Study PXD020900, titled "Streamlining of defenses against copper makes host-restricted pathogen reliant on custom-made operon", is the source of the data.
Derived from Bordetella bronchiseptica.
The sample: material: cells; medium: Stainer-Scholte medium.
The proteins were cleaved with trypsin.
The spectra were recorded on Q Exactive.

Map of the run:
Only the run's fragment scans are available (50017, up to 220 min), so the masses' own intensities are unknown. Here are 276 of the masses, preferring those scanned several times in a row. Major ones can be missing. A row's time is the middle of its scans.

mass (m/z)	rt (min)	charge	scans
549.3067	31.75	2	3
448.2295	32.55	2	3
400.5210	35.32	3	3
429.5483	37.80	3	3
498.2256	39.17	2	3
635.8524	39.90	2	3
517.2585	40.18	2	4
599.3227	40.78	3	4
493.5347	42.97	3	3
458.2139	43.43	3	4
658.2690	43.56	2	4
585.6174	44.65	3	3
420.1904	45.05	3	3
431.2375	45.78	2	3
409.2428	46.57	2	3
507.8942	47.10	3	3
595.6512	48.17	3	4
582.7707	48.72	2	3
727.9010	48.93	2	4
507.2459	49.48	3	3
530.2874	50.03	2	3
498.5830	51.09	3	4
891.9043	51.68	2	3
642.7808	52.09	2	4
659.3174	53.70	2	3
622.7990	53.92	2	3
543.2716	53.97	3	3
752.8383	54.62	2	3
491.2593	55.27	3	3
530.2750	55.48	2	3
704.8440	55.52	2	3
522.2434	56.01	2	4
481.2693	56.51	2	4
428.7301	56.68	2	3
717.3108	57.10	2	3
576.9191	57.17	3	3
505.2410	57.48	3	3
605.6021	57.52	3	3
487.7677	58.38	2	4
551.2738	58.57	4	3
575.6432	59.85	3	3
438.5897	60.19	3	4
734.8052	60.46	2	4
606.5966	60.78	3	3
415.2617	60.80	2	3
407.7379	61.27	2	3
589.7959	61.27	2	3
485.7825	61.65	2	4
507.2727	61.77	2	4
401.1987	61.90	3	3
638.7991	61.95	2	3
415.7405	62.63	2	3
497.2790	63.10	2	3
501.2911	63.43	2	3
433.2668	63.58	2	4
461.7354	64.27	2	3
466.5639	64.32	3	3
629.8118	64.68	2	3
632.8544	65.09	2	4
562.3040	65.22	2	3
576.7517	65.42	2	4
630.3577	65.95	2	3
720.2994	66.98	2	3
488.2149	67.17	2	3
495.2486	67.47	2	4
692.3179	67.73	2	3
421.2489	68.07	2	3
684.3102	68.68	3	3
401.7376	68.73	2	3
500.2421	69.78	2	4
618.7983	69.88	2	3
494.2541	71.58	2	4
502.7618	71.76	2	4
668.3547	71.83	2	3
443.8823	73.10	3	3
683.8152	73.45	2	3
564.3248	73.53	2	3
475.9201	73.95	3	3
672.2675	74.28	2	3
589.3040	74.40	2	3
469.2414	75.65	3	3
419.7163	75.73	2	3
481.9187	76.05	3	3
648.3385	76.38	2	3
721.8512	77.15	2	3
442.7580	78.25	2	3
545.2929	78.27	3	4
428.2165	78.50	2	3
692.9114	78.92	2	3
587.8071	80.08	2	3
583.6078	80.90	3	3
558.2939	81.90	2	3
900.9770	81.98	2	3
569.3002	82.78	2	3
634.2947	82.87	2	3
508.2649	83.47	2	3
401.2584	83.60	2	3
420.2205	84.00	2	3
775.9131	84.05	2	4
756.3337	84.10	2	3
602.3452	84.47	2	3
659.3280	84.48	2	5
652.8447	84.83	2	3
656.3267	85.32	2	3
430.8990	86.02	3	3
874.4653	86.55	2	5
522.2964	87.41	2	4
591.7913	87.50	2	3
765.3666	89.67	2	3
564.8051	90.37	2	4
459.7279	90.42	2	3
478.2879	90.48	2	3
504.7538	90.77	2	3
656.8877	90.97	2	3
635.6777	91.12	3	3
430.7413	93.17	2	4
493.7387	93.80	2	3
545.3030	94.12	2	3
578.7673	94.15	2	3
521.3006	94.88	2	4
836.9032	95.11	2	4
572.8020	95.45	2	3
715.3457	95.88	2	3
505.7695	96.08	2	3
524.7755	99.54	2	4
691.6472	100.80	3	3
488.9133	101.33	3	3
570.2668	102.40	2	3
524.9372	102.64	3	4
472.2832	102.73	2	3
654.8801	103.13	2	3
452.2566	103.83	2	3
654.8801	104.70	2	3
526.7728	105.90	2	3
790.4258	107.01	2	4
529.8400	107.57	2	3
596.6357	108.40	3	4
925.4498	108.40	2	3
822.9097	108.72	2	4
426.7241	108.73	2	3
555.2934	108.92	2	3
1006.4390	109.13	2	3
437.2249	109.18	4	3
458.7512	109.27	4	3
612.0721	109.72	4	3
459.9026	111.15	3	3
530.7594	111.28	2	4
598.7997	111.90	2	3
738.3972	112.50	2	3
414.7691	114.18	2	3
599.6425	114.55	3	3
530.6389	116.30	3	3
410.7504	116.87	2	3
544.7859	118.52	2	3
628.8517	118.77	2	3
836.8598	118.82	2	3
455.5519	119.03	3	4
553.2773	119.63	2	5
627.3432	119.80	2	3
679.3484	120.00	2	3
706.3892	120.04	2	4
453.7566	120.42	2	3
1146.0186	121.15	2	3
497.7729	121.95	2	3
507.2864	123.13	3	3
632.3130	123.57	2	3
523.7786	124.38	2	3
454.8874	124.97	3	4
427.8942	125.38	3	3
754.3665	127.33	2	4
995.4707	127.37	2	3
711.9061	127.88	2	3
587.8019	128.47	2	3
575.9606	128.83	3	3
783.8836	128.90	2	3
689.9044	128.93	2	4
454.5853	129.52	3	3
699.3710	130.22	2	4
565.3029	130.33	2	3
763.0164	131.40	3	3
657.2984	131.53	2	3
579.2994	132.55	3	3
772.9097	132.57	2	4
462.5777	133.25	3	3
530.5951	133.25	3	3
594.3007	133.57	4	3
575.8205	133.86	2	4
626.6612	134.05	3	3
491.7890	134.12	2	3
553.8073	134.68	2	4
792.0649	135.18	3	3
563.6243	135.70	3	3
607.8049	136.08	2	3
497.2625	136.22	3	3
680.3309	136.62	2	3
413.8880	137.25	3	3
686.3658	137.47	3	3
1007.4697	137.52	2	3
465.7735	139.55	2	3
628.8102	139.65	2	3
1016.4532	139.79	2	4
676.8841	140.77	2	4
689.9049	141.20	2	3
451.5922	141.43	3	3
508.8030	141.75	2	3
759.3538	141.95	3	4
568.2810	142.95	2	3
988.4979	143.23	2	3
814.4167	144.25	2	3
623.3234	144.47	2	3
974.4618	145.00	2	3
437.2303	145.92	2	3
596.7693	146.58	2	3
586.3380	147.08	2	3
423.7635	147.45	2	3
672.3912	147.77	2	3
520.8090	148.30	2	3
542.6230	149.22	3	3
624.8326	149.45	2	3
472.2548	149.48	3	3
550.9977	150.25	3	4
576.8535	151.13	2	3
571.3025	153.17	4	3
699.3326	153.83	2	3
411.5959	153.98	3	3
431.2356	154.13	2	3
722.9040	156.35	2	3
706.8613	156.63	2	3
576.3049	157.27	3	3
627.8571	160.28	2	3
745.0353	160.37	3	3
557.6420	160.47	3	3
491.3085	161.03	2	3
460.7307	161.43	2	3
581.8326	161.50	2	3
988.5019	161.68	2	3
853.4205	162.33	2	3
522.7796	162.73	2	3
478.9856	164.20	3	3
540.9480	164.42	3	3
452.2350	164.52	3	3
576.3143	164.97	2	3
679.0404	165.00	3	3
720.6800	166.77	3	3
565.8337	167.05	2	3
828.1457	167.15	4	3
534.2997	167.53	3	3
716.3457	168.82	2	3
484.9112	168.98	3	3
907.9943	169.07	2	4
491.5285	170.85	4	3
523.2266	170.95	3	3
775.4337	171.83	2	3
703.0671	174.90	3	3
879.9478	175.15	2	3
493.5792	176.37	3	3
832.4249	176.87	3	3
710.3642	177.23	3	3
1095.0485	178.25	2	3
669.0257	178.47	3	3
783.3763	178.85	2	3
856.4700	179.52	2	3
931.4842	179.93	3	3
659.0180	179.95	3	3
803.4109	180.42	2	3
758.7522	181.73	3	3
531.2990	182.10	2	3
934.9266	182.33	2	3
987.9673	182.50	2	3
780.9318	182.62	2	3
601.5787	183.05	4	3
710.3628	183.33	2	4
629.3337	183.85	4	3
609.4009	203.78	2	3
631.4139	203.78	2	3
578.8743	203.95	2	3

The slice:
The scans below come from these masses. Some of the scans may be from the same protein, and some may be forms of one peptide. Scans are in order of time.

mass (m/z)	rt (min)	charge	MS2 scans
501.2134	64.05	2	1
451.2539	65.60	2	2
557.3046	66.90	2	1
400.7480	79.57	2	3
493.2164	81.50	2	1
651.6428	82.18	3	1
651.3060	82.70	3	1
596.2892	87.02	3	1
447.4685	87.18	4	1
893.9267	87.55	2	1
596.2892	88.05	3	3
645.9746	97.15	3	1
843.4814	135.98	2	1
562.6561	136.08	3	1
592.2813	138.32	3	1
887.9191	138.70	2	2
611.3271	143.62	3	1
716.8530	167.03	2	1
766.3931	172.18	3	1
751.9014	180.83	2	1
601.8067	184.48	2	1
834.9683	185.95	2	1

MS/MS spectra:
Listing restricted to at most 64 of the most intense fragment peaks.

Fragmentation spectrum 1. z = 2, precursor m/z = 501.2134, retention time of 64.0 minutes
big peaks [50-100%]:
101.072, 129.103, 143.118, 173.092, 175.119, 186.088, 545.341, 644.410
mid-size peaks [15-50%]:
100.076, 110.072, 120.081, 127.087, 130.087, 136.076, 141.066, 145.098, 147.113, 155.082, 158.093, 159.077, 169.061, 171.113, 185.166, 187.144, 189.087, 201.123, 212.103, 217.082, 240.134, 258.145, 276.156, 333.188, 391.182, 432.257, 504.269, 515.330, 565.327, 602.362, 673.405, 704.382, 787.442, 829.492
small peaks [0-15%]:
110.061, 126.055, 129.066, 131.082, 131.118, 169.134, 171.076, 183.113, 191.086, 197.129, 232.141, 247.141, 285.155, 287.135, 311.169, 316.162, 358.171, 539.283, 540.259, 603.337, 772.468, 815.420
Annotation:
101.072 → Q immonium
120.081 → F immonium
155.082 → b2-CH4SO
158.093 → y1-NH3
175.119 → y1
191.086 → a2
540.259 → y4
Proposed peptide: M(+15.99)AQDFSMR - very likely
From: DNA gyrase subunit A (gyrA, A0ABR4RD27)
Probable co-eluting peptide: ATGQVLVTGR/2 at m/z 501.29, with b2 173.092, y2 232.141, y3 333.188, b4 358.171, y4 432.257, y5 545.341, y6 644.410, y7 772.468, y8 829.492

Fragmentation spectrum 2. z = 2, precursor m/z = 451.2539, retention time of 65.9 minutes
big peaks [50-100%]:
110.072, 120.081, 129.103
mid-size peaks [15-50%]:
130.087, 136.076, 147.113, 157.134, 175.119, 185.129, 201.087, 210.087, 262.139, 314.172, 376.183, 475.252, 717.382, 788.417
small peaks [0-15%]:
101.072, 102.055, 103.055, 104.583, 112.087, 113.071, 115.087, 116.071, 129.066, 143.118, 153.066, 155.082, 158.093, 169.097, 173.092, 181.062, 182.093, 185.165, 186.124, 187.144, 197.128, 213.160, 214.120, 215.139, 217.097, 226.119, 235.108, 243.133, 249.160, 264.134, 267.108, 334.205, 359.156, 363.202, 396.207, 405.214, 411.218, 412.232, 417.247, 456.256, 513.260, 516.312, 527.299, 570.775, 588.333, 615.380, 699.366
Annotation:
102.055 → E immonium
129.103 → y1-H2O
130.087 → y1-NH3
147.113 → y1
157.134 → a2
185.129 → b2
262.139 → y2
314.172 → b3
359.156 → y3-NH3
376.183 → y3
475.252 → y4
588.333 → y5
699.366 → y6-H2O
717.382 → y6
788.417 → y7
Proposed peptide: IAELVNDK - near certain
From: DNA gyrase subunit A (gyrA, A0ABR4RD27)

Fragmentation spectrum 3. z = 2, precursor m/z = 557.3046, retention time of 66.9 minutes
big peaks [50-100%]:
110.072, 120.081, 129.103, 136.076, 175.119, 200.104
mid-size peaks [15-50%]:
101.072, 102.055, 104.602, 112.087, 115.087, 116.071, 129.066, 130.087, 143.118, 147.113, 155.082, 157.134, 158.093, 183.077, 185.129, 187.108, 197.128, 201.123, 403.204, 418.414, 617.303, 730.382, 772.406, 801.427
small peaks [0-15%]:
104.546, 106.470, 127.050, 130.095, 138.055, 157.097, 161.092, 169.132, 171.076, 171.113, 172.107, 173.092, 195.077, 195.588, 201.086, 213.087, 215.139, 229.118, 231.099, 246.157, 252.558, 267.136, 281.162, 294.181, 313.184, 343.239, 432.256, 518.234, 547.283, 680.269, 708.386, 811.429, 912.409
Annotation:
101.072 → Q immonium
112.087 → R-NH3 immonium
157.134 → a2
158.093 → y1-NH3
175.119 → y1
185.129 → b2
313.184 → b3
403.204 → y4
518.234 → y5
617.303 → y6
730.382 → y7
801.427 → y8
Proposed peptide: IAQAIVDGNGR - near certain
From: FCD domain protein (L490_2637, A0ABR4REX7)

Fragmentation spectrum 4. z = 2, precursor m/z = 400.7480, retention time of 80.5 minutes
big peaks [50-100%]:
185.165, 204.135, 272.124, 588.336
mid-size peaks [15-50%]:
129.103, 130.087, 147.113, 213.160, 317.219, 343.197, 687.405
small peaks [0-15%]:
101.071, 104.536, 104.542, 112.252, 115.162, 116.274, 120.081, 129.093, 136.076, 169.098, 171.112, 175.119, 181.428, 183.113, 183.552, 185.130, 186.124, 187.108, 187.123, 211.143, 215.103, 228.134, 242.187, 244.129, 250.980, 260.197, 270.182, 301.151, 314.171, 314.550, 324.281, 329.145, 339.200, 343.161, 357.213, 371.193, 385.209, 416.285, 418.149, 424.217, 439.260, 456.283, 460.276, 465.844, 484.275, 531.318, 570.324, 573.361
Annotation:
129.103 → y1-H2O
130.087 → y1-NH3
147.113 → y1
171.112 → int. IG
185.165 → a2
186.124 → y2-H2O
187.108 → y2-NH3
204.135 → y2
213.160 → b2
215.103 → int. DV
242.187 → a3
270.182 → b3
272.124 → int. VGD
317.219 → y3
357.213 → a4
371.193 → int. VGDV
385.209 → b4
416.285 → y4
456.283 → a5
484.275 → b5
531.318 → y5
570.324 → y6-H2O
588.336 → y6
687.405 → y7
Proposed peptide: IVGDVIGK - near certain
From: DNA gyrase subunit A (gyrA, A0ABR4RD27)

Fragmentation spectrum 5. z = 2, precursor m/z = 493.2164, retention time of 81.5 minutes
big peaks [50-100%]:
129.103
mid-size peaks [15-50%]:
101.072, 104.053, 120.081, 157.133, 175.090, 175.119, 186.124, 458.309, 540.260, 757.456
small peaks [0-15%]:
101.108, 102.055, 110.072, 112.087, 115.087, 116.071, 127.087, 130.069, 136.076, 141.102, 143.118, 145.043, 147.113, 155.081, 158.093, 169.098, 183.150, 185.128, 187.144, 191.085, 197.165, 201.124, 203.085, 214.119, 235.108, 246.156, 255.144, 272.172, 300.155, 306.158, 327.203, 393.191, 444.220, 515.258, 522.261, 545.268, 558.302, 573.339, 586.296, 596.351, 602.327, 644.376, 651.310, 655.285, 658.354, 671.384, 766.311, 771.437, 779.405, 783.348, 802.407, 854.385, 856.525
Annotation:
101.072 → Q immonium
104.053 → M immonium
112.087 → R-NH3 immonium
120.081 → F immonium
158.093 → y1-NH3
175.090 → a2
175.119 → y1
203.085 → b2
306.158 → y2
393.191 → y3
540.260 → y4
655.285 → y5
766.311 → y6-NH3
783.348 → y6
854.385 → y7
Proposed peptide: MAQDFSMR - near certain
From: DNA gyrase subunit A (gyrA, A0ABR4RD27)
Probable co-eluting peptide: RATDAALKEFEAR/3 at m/z 493.26, with y2 246.156, b4 444.220, b5 515.258, b6 586.296, y5 651.310, y6 779.405

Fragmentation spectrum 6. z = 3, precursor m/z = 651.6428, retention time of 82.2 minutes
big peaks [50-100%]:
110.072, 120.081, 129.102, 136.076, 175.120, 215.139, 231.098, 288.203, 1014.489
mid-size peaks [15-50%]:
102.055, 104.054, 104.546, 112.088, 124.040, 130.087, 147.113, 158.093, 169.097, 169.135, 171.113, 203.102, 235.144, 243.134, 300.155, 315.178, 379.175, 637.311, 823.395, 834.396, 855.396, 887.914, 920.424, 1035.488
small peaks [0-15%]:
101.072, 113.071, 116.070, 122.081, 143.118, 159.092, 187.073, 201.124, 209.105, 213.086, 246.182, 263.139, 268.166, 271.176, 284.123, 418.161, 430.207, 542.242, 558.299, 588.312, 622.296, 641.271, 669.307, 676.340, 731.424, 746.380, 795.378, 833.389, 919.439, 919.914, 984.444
Annotation:
102.055 → E immonium
104.054 → M immonium
112.088 → R-NH3 immonium
158.093 → y1-NH3
175.120 → y1
215.139 → a2
243.134 → b2
300.155 → b3
315.178 → y3-CH4SO
379.175 → y3
430.207 → y4-CH4SO
558.299 → y5-CH4SO
622.296 → y5
637.311 → y11-CH4SO++
669.307 → y11++
823.395 → y15-CH4SO++
855.396 → y15++
887.914 → y16-CH4SO++
919.914 → y16++
Proposed peptide: IEGISDIRDESDKDGM(+15.99)R picked at isotope +1 - likely
From: DNA gyrase subunit A (gyrA, A0ABR4RD27), if the peptide is right

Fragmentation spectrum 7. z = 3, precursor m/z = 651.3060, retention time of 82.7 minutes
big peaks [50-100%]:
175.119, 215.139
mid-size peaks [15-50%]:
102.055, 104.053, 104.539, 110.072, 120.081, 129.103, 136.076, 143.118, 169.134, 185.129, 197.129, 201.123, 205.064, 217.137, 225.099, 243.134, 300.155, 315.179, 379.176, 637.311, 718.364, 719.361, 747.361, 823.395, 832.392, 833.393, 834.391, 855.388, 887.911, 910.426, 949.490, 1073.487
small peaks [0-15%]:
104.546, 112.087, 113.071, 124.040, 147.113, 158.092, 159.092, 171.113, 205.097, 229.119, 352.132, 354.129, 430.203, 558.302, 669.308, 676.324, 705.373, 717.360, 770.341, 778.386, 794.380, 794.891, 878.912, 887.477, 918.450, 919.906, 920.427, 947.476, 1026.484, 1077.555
Annotation:
102.055 → E immonium
104.053 → M immonium
112.087 → R-NH3 immonium
158.092 → y1-NH3
175.119 → y1
215.139 → a2
243.134 → b2
300.155 → b3
315.179 → y3-CH4SO
379.176 → y3
430.203 → y4-CH4SO
558.302 → y5-CH4SO
637.311 → y11-CH4SO++
669.308 → y11++
770.341 → y13++
823.395 → y15-CH4SO++
855.388 → y15++
887.911 → y16-CH4SO++
919.906 → y16++
Proposed peptide: IEGISDIRDESDKDGM(+15.99)R - very likely
From: DNA gyrase subunit A (gyrA, A0ABR4RD27)

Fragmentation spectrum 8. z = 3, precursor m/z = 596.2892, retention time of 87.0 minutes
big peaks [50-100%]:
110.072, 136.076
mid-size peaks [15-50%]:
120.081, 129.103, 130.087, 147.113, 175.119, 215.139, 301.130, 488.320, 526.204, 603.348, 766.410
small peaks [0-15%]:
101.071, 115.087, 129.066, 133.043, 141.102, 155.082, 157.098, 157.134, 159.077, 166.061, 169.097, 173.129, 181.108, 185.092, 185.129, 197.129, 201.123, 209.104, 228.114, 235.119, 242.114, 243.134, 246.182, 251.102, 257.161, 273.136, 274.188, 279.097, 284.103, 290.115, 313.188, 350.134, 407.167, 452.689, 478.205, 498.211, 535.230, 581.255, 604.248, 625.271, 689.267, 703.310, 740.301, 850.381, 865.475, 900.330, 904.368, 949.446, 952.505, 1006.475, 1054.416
Annotation:
101.071 → Q immonium
110.072 → H immonium
136.076 → Y immonium
175.119 → y1
197.129 → int. TI-H2O
215.139 → int. TI
235.119 → int. HP
251.102 → int. YD-CO
257.161 → y2-NH3
273.136 → a2
274.188 → y2
279.097 → int. YD
301.130 → b2
407.167 → int. PHGD
452.689 → b8-H2O++
488.320 → y4
535.230 → int. PHGDQ
603.348 → y5
766.410 → y6
865.475 → y7
904.368 → b8-H2O
952.505 → y8
Proposed peptide: YHPHGDQSVYDTIVR - near certain
From: DNA gyrase subunit A (gyrA, A0ABR4RD27)

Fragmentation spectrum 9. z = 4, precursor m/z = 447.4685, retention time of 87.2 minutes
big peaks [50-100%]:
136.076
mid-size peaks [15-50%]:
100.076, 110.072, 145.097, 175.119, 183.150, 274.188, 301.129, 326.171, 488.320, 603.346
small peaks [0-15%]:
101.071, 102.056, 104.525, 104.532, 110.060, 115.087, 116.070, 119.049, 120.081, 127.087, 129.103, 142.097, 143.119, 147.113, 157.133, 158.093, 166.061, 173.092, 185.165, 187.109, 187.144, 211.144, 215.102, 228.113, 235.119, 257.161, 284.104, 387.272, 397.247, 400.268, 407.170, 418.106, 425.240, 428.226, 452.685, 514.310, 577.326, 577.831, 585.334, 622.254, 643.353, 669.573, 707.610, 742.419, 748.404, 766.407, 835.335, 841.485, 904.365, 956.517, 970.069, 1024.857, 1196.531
Same neutral mass as scan 8, at another charge and at about the same time. Shared peaks include scan 8's b2, y1, y2, y4, y5 and y6.
Annotation:
101.071 → Q immonium
110.072 → H immonium
136.076 → Y immonium
158.093 → y1-NH3
175.119 → y1
187.109 → int. SV
235.119 → int. HP
257.161 → y2-NH3
274.188 → y2
301.129 → b2
387.272 → y3
407.170 → int. PHGD
452.685 → b8-H2O++
488.320 → y4
585.334 → y5-H2O
603.346 → y5
622.254 → int. PHGDQS
748.404 → y6-H2O
766.407 → y6
904.365 → b8-H2O
Proposed peptide: YHPHGDQSVYDTIVR - near certain
From: DNA gyrase subunit A (gyrA, A0ABR4RD27)
Probable co-eluting peptide: ATPIDVVENPRK/3 at m/z 446.92, with y1 147.113, b2 173.092, y3 400.268, y4 514.310, y5 643.353, y6 742.419, y7 841.485, y8 956.517

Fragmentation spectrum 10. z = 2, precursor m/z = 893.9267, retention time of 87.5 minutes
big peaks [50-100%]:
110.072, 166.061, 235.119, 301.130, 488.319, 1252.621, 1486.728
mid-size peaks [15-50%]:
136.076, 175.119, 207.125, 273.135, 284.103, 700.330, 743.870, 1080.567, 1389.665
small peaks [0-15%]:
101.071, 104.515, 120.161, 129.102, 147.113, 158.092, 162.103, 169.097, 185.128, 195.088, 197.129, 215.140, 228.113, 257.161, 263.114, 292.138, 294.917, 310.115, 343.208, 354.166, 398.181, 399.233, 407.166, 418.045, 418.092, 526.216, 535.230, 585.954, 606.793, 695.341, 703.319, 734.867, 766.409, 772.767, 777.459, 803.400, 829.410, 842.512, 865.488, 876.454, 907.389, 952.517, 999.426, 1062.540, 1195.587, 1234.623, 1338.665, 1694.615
The same neutral mass as scan 9, in a different charge state and at about the same time. The peaks in common include scan 9's b2, y1, y4 and y6.
Annotation:
101.071 → Q immonium
110.072 → H immonium
136.076 → Y immonium
158.092 → y1-NH3
175.119 → y1
195.088 → int. HG
197.129 → int. TI-H2O
207.125 → int. HP-CO
215.140 → int. TI
235.119 → int. HP
257.161 → y2-NH3
273.135 → a2
292.138 → int. PHG
301.130 → b2
310.115 → int. HGD
398.181 → b3
407.166 → int. PHGD
488.319 → y4
535.230 → int. PHGDQ
695.341 → y12++
734.867 → y13-H2O++
743.870 → y13++
766.409 → y6
803.400 → y14-H2O++
865.488 → y7
952.517 → y8
1062.540 → y9-H2O
1080.567 → y9
1195.587 → y10
1234.623 → y11-H2O
1252.621 → y11
1389.665 → y12
1486.728 → y13
Proposed peptide: YHPHGDQSVYDTIVR - near certain
From: DNA gyrase subunit A (gyrA, A0ABR4RD27)

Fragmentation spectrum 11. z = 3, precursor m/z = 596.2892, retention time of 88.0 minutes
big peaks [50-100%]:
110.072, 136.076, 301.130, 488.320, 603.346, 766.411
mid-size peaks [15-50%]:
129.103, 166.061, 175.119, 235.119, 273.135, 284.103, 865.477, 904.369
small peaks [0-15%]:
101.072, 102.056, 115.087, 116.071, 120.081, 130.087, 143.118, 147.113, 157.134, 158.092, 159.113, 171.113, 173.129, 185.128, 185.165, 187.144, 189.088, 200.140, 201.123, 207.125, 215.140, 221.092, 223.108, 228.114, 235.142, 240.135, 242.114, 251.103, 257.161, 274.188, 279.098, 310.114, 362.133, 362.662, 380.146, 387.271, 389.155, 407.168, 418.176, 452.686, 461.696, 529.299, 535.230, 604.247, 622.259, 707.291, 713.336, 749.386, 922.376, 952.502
Same precursor as scan 8. The peaks in common include scan 8's b2, y1, y2, y4, y5, y6, y7 and y8.
Annotation:
101.072 → Q immonium
110.072 → H immonium
136.076 → Y immonium
158.092 → y1-NH3
175.119 → y1
187.144 → int. TI-CO
207.125 → int. HP-CO
215.140 → int. TI
235.119 → int. HP
251.103 → int. YD-CO
257.161 → y2-NH3
273.135 → a2
274.188 → y2
279.098 → int. YD
301.130 → b2
310.114 → int. HGD
362.133 → int. YDT-H2O
380.146 → int. YDT
387.271 → y3
407.168 → int. PHGD
418.176 → b7++
452.686 → b8-H2O++
461.696 → b8++
488.320 → y4
535.230 → int. PHGDQ
603.346 → y5
622.259 → int. PHGDQS
707.291 → b6
749.386 → y6-NH3
766.411 → y6
865.477 → y7
904.369 → b8-H2O
922.376 → b8
952.502 → y8
Proposed peptide: YHPHGDQSVYDTIVR - near certain
From: DNA gyrase subunit A (gyrA, A0ABR4RD27)

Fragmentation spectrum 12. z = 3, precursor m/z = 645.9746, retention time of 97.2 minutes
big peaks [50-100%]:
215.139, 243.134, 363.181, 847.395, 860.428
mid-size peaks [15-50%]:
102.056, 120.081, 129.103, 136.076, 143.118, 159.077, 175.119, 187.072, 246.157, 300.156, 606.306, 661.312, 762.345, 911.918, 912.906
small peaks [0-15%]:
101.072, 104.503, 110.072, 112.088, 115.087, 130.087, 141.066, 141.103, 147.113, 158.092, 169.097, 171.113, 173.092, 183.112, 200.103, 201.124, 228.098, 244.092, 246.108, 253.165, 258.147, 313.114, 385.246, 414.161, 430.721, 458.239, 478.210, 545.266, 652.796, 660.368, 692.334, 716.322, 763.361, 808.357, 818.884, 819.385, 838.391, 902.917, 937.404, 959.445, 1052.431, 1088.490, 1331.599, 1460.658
Compared with scan 7, this peptide measures about 15.99 Da lighter. The peaks in common include that scan's b2, b3 and y1. Moved by the same mass, divided by the ion's charge: scan 7's y3 to 363.181, y11++ to 661.312, y13++ to 762.345, y15++ to 847.395, y16++ to 911.918.
Annotation:
102.056 → E immonium
112.088 → R-NH3 immonium
143.118 → int. GI-CO
158.092 → y1-NH3
171.113 → int. GI
175.119 → y1
183.112 → int. IS-H2O
201.124 → int. IS
215.139 → a2
243.134 → b2
258.147 → int. GIS
300.156 → b3
363.181 → y3
478.210 → y4
606.306 → y5
652.796 → y11-NH3++
661.312 → y11++
762.345 → y13++
808.357 → y7
818.884 → y14++
819.385 → y14++ 13C
838.391 → y15-H2O++
847.395 → y15++
902.917 → y16-H2O++
911.918 → y16++
937.404 → y8
1052.431 → y9
Proposed peptide: IEGISDIRDESDKDGMR - near certain
From: DNA gyrase subunit A (gyrA, A0ABR4RD27)
Probable co-eluting peptide: DASGTPAFSPDAR/2 at m/z 646.30, with b2 187.072, y2 246.157, y4 458.239, y5 545.266, y6 692.334, y8 860.428

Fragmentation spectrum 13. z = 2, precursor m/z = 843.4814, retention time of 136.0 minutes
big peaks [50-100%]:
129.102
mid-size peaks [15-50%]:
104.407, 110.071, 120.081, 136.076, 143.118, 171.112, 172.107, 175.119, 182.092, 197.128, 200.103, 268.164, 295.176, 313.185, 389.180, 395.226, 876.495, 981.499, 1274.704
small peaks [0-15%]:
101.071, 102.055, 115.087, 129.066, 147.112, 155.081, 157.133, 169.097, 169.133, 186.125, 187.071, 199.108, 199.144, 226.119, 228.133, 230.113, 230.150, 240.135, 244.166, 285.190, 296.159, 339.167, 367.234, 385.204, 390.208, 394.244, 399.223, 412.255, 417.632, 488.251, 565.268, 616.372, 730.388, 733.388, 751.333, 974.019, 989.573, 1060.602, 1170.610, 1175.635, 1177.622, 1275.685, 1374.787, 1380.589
Annotation:
101.071 → a1
129.102 → y1-H2O
136.076 → Y immonium
147.112 → y1
172.107 → a2
182.092 → b2-H2O
200.103 → b2
285.190 → a3
295.176 → b3-H2O
296.159 → b3-NH3
313.185 → b3
385.204 → int. VVDA
389.180 → int. PYQ
394.244 → b4-H2O
395.226 → b4-NH3
399.223 → int. VDAI
412.255 → b4
488.251 → int. PYQV
616.372 → y5
730.388 → int. PYQVNK
876.495 → y7
989.573 → y8
1060.602 → y9
1175.635 → y10
1274.704 → y11
Proposed peptide: QAIVVDAIPYQVNKK - near certain
From: DNA gyrase subunit A (gyrA, A0ABR4RD27)

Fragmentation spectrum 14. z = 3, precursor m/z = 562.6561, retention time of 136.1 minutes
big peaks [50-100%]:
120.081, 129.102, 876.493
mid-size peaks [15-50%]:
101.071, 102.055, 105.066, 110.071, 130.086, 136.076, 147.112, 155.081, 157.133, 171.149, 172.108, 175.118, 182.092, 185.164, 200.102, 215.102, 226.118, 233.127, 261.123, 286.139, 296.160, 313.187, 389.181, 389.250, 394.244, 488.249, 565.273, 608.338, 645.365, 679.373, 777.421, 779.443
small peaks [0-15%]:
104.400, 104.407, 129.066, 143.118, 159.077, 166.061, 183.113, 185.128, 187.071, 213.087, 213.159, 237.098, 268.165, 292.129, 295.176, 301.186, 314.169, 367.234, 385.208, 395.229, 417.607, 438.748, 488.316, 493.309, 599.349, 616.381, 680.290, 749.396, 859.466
The same neutral mass as scan 13, in a different charge state and at about the same time. Recurring here: scan 13's b2, b3, y1, y5 and y7.
Annotation:
101.071 → a1
129.102 → y1-H2O
130.086 → y1-NH3
136.076 → Y immonium
147.112 → y1
172.108 → a2
182.092 → b2-H2O
200.102 → b2
286.139 → int. VDA
295.176 → b3-H2O
296.160 → b3-NH3
313.187 → b3
314.169 → int. VVD
385.208 → int. VVDA
389.181 → int. PYQ
389.250 → y3
394.244 → b4-H2O
395.229 → b4-NH3
438.748 → y7++
488.249 → int. PYQV
488.316 → y4
493.309 → b5-H2O
599.349 → y5-NH3
608.338 → b6-H2O
616.381 → y5
679.373 → b7-H2O
779.443 → y6
859.466 → y7-NH3
876.493 → y7
Proposed peptide: QAIVVDAIPYQVNKK - near certain
From: DNA gyrase subunit A (gyrA, A0ABR4RD27)

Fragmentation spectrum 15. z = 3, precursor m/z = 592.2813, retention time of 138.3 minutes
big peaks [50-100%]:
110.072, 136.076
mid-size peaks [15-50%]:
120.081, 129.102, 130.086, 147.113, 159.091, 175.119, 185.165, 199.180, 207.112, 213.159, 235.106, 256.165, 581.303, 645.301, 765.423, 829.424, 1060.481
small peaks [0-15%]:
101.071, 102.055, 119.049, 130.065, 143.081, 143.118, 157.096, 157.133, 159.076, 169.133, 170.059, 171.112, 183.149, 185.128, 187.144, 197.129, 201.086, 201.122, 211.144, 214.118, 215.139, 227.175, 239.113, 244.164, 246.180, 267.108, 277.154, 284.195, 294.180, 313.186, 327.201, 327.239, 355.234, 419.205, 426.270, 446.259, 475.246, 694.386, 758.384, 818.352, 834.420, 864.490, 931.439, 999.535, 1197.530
Annotation:
102.055 → E immonium
110.072 → H immonium
136.076 → Y immonium
159.091 → W immonium
175.119 → y1
185.165 → a2
213.159 → b2
475.246 → y3
818.352 → y6
931.439 → y7
1060.481 → y8
1197.530 → y9
Proposed peptide: VLYAMHELNNDWNR - near certain
From: DNA gyrase subunit A (gyrA, A0ABR4RD27)

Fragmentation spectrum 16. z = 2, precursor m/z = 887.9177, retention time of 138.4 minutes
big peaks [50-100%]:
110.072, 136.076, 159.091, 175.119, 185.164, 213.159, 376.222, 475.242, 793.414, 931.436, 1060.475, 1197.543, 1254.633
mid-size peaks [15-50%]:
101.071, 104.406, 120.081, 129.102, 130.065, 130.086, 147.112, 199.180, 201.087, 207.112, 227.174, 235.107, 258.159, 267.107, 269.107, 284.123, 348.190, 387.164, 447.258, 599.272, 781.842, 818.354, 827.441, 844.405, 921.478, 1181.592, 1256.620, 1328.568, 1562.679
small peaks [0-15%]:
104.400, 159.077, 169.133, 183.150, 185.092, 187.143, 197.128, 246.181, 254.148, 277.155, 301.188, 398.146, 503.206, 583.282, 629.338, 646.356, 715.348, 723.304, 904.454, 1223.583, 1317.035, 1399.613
The same neutral mass as scan 15, at another charge and at about the same time. The peaks in common include that scan's b2, y1, y3, y6, y7, y8 and y9.
Annotation:
110.072 → H immonium
136.076 → Y immonium
159.091 → W immonium
175.119 → y1
185.164 → a2
207.112 → int. YA-CO
213.159 → b2
235.107 → int. YA
267.107 → int. HE
269.107 → int. MH
277.155 → int. LY
348.190 → int. LYA
376.222 → b3
398.146 → int. MHE
447.258 → b4
475.242 → y3
503.206 → int. YAMH
599.272 → y9++
715.348 → b6
781.842 → y12++
818.354 → y6
844.405 → b7
931.436 → y7
1060.475 → y8
1197.543 → y9
1328.568 → y10
1399.613 → y11
1562.679 → y12
Proposed peptide: VLYAMHELNNDWNR - near certain
From: DNA gyrase subunit A (gyrA, A0ABR4RD27)

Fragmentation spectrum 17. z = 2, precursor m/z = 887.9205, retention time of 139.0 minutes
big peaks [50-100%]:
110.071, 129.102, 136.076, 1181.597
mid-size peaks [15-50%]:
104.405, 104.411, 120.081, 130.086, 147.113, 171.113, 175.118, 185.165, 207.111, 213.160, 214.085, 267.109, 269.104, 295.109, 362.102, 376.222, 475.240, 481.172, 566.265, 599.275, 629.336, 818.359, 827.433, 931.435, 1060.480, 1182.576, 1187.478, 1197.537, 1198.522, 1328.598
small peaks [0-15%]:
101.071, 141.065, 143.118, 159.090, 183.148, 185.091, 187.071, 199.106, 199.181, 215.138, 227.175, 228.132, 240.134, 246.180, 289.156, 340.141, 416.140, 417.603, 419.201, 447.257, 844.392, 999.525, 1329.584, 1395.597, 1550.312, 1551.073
The same neutral mass as scan 15, at another charge. Shared peaks include that scan's b2, y1, y3, y6, y7, y8 and y9.
Annotation:
110.071 → H immonium
136.076 → Y immonium
159.090 → W immonium
175.118 → y1
185.165 → a2
213.160 → b2
340.141 → int. AMH
376.222 → b3
447.257 → b4
475.240 → y3
599.275 → y9++
818.359 → y6
844.392 → b7
931.435 → y7
1060.480 → y8
1197.537 → y9
Proposed peptide: VLYAMHELNNDWNR - near certain
From: DNA gyrase subunit A (gyrA, A0ABR4RD27)

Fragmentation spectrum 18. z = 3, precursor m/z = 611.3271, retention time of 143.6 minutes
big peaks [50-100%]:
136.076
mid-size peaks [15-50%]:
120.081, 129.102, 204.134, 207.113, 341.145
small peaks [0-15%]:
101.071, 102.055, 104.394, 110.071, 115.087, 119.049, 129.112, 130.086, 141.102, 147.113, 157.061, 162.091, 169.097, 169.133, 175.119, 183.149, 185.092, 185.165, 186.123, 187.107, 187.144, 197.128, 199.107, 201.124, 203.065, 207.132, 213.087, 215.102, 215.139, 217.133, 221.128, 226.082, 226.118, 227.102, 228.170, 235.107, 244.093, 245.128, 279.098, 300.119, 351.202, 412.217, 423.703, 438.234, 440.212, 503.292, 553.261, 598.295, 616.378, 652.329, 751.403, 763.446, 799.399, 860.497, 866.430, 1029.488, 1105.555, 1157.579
Annotation:
101.071 → Q immonium
120.081 → F immonium
129.112 → R immonium
175.119 → y1
186.123 → y3-H2O++
503.292 → y4
598.295 → b6-H2O
616.378 → y5
763.446 → y6
860.497 → y7
Proposed peptide: SNKGQTLQDPFLNTLR - very likely
From: RNA-binding protein Hfq (hfq, Q7WHN6)

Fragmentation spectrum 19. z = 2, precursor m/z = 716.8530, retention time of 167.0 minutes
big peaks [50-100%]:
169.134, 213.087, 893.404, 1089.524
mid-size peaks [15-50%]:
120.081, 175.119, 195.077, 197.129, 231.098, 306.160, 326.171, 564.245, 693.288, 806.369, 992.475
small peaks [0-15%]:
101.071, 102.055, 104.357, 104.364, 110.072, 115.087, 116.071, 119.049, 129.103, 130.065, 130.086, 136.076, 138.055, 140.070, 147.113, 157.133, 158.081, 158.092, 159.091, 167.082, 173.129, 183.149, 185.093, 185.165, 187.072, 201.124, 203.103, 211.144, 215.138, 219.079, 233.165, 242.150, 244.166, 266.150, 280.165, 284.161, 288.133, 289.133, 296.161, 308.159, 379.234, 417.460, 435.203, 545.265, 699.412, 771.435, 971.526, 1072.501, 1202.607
Annotation:
102.055 → a1
158.092 → y1-NH3
169.134 → int. PV-CO
173.129 → int. SL-CO
175.119 → y1
183.149 → int. LP-CO
197.129 → int. PV
201.124 → int. SL
203.103 → a2
211.144 → int. LP
213.087 → b2-H2O
215.138 → int. TL
231.098 → b2
266.150 → int. PVS-H2O
284.161 → int. PVS
289.133 → y2-NH3
306.160 → y2
326.171 → b3-H2O
435.203 → y3
545.265 → y9++
564.245 → y4
693.288 → y5
806.369 → y6
893.404 → y7
992.475 → y8
1072.501 → y9-NH3
1089.524 → y9
1202.607 → y10
Proposed peptide: ETLPVSLEEEMR - near certain
From: DNA gyrase subunit A (gyrA, A0ABR4RD27)

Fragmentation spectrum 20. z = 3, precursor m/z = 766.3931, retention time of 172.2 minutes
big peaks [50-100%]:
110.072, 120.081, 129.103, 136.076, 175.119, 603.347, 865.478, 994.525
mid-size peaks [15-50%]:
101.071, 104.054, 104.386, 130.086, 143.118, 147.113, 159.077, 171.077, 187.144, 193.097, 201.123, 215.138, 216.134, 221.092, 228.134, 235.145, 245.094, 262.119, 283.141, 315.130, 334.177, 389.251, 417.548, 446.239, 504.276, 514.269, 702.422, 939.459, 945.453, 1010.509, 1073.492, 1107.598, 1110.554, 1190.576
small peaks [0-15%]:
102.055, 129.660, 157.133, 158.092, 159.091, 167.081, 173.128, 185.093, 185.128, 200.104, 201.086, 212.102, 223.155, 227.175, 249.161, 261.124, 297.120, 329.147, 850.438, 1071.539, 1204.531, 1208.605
Annotation:
102.055 → E immonium
136.076 → Y immonium
158.092 → y1-NH3
159.077 → b2
175.119 → y1
283.141 → int. PNA
329.147 → b4-H2O
389.251 → y3
504.276 → y4
603.347 → y5
702.422 → y6
865.478 → y7
945.453 → b10
994.525 → y8
1010.509 → y19-H2O++
1107.598 → y9
1190.576 → b13
Proposed peptide: TGTSKPNATSGSTLEYVVDTLR - very likely
From: FCD domain protein (L490_2637, A0ABR4REX7)

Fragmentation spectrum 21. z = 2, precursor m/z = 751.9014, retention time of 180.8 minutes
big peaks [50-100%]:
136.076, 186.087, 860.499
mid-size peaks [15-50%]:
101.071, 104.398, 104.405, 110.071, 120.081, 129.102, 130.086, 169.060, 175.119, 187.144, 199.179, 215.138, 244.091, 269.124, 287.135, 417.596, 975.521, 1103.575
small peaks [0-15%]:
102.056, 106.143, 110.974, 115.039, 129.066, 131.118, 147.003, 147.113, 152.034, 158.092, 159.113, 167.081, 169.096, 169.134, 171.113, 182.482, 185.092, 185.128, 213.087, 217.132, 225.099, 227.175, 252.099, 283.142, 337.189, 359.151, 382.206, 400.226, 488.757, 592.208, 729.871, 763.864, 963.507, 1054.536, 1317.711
Annotation:
101.071 → Q immonium
120.081 → F immonium
158.092 → a2
169.060 → b2-NH3
175.119 → y1
185.092 → int. DP-CO
186.087 → b2
187.144 → int. TL-CO
213.087 → int. DP
215.138 → int. TL
244.091 → int. QD
269.124 → b3-H2O
287.135 → b3
382.206 → b4-H2O
860.499 → y7
975.521 → y8
1103.575 → y9
1317.711 → y11
Proposed peptide: GQTLQDPFLNTLR - near certain
From: RNA-binding protein Hfq (hfq, Q7WHN6)

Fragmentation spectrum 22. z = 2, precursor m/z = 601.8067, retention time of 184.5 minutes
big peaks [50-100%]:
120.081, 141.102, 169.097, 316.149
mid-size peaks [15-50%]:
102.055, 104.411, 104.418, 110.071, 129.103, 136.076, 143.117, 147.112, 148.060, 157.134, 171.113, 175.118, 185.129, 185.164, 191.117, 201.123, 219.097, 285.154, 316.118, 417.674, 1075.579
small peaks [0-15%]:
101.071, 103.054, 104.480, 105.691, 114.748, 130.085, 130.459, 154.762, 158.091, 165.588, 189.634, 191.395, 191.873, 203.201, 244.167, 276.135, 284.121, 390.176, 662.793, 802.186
Annotation:
101.071 → Q immonium
102.055 → E immonium
120.081 → F immonium
143.117 → a2
148.060 → y1
171.113 → b2
219.097 → y2
285.154 → b3
316.149 → y3
390.176 → int. NFQ
Proposed peptide: AVNFQVEVPAE - toss-up
From: RNA-binding protein Hfq (hfq, Q7WHN6), if the peptide is right

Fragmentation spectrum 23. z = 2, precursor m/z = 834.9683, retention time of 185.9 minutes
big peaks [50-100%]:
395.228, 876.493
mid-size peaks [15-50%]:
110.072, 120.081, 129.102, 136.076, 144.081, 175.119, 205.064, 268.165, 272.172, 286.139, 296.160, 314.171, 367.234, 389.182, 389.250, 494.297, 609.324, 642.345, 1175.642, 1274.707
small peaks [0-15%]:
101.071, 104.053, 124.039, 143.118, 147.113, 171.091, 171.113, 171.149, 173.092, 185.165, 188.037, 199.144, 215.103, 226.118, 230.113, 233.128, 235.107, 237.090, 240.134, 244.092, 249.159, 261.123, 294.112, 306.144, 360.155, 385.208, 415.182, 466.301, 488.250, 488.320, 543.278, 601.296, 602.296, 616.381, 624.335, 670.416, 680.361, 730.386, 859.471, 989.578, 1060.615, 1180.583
Relative to scan 14, the neutral mass is about 17.02 Da lighter. Recurring here: that scan's y1, y3, y4, y5 and y7. Shifted by that mass: that scan's b3 to 296.160.
Annotation:
101.071 → Q immonium
129.102 → y1-H2O
136.076 → Y immonium
147.113 → y1
171.149 → int. VV-CO
199.144 → int. VV
215.103 → int. VD
233.128 → int. PY-CO
261.123 → int. PY
268.165 → a3
296.160 → b3
314.171 → int. VVD
367.234 → a4
385.208 → int. VVDA
389.182 → int. PYQ
389.250 → y3
395.228 → b4
466.301 → a5
488.250 → int. PYQV
488.320 → y4
494.297 → b5
602.296 → int. PYQVN
609.324 → b6
616.381 → y5
680.361 → b7
730.386 → int. PYQVNK
859.471 → y7-NH3
876.493 → y7
989.578 → y8
1060.615 → y9
1175.642 → y10
1274.707 → y11
Proposed peptide: (-17.03)-QAIVVDAIPYQVNKK - near certain
From: DNA gyrase subunit A (gyrA, A0ABR4RD27)
Probable co-eluting peptide: VADEKVPFDQLMGM(+15.99)A/2 at m/z 833.89, with b2 171.113, y2 237.090, b3 286.139, y3 294.112, b4 415.182, b5 543.278, b6 642.345

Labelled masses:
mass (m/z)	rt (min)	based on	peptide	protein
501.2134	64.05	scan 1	M(+15.99)AQDFSMR	gyrA
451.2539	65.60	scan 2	IAELVNDK	gyrA
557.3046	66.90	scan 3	IAQAIVDGNGR	FCD domain protein (A0ABR4REX7)
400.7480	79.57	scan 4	IVGDVIGK	gyrA
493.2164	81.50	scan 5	MAQDFSMR	gyrA
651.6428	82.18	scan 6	IEGISDIRDESDKDGM(+15.99)R picked at isotope +1 (uncertain)	gyrA, if the peptide is right
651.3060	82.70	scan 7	IEGISDIRDESDKDGM(+15.99)R	gyrA
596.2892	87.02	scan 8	YHPHGDQSVYDTIVR	gyrA
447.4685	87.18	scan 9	YHPHGDQSVYDTIVR	gyrA
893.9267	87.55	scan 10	YHPHGDQSVYDTIVR	gyrA
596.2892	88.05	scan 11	YHPHGDQSVYDTIVR	gyrA
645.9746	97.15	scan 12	IEGISDIRDESDKDGMR	gyrA
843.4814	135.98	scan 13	QAIVVDAIPYQVNKK	gyrA
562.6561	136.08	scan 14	QAIVVDAIPYQVNKK	gyrA
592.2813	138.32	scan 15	VLYAMHELNNDWNR	gyrA
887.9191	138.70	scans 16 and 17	VLYAMHELNNDWNR	gyrA
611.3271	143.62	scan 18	SNKGQTLQDPFLNTLR	hfq
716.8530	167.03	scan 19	ETLPVSLEEEMR	gyrA
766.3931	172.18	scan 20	TGTSKPNATSGSTLEYVVDTLR	FCD domain protein (A0ABR4REX7)
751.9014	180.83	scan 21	GQTLQDPFLNTLR	hfq
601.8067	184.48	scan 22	AVNFQVEVPAE (uncertain)	hfq, if the peptide is right
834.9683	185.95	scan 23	(-17.03)-QAIVVDAIPYQVNKK	gyrA

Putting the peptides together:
- Scans 1, 2, 4, 5, 7, 8, 9, 10, 11, 12, 13, 14, 15, 16, 17, 19 and 23: 8 peptides of DNA gyrase subunit A (gyrA, A0ABR4RD27). These scans cover residues 7-18, 48-61, 69-99, 257-271, 277-284 and 286-302 of its 897 residues. Scan 6 may belong here too.
- Scans 3 and 20: 2 peptides of FCD domain protein (L490_2637, A0ABR4REX7). These scans cover residues 5-26 and 192-202 of its 229 residues.
- Scans 18 and 21: 2 peptides of RNA-binding protein Hfq (hfq, Q7WHN6). These scans cover residues 2-17 of its 78 residues. Scan 22 may belong here too.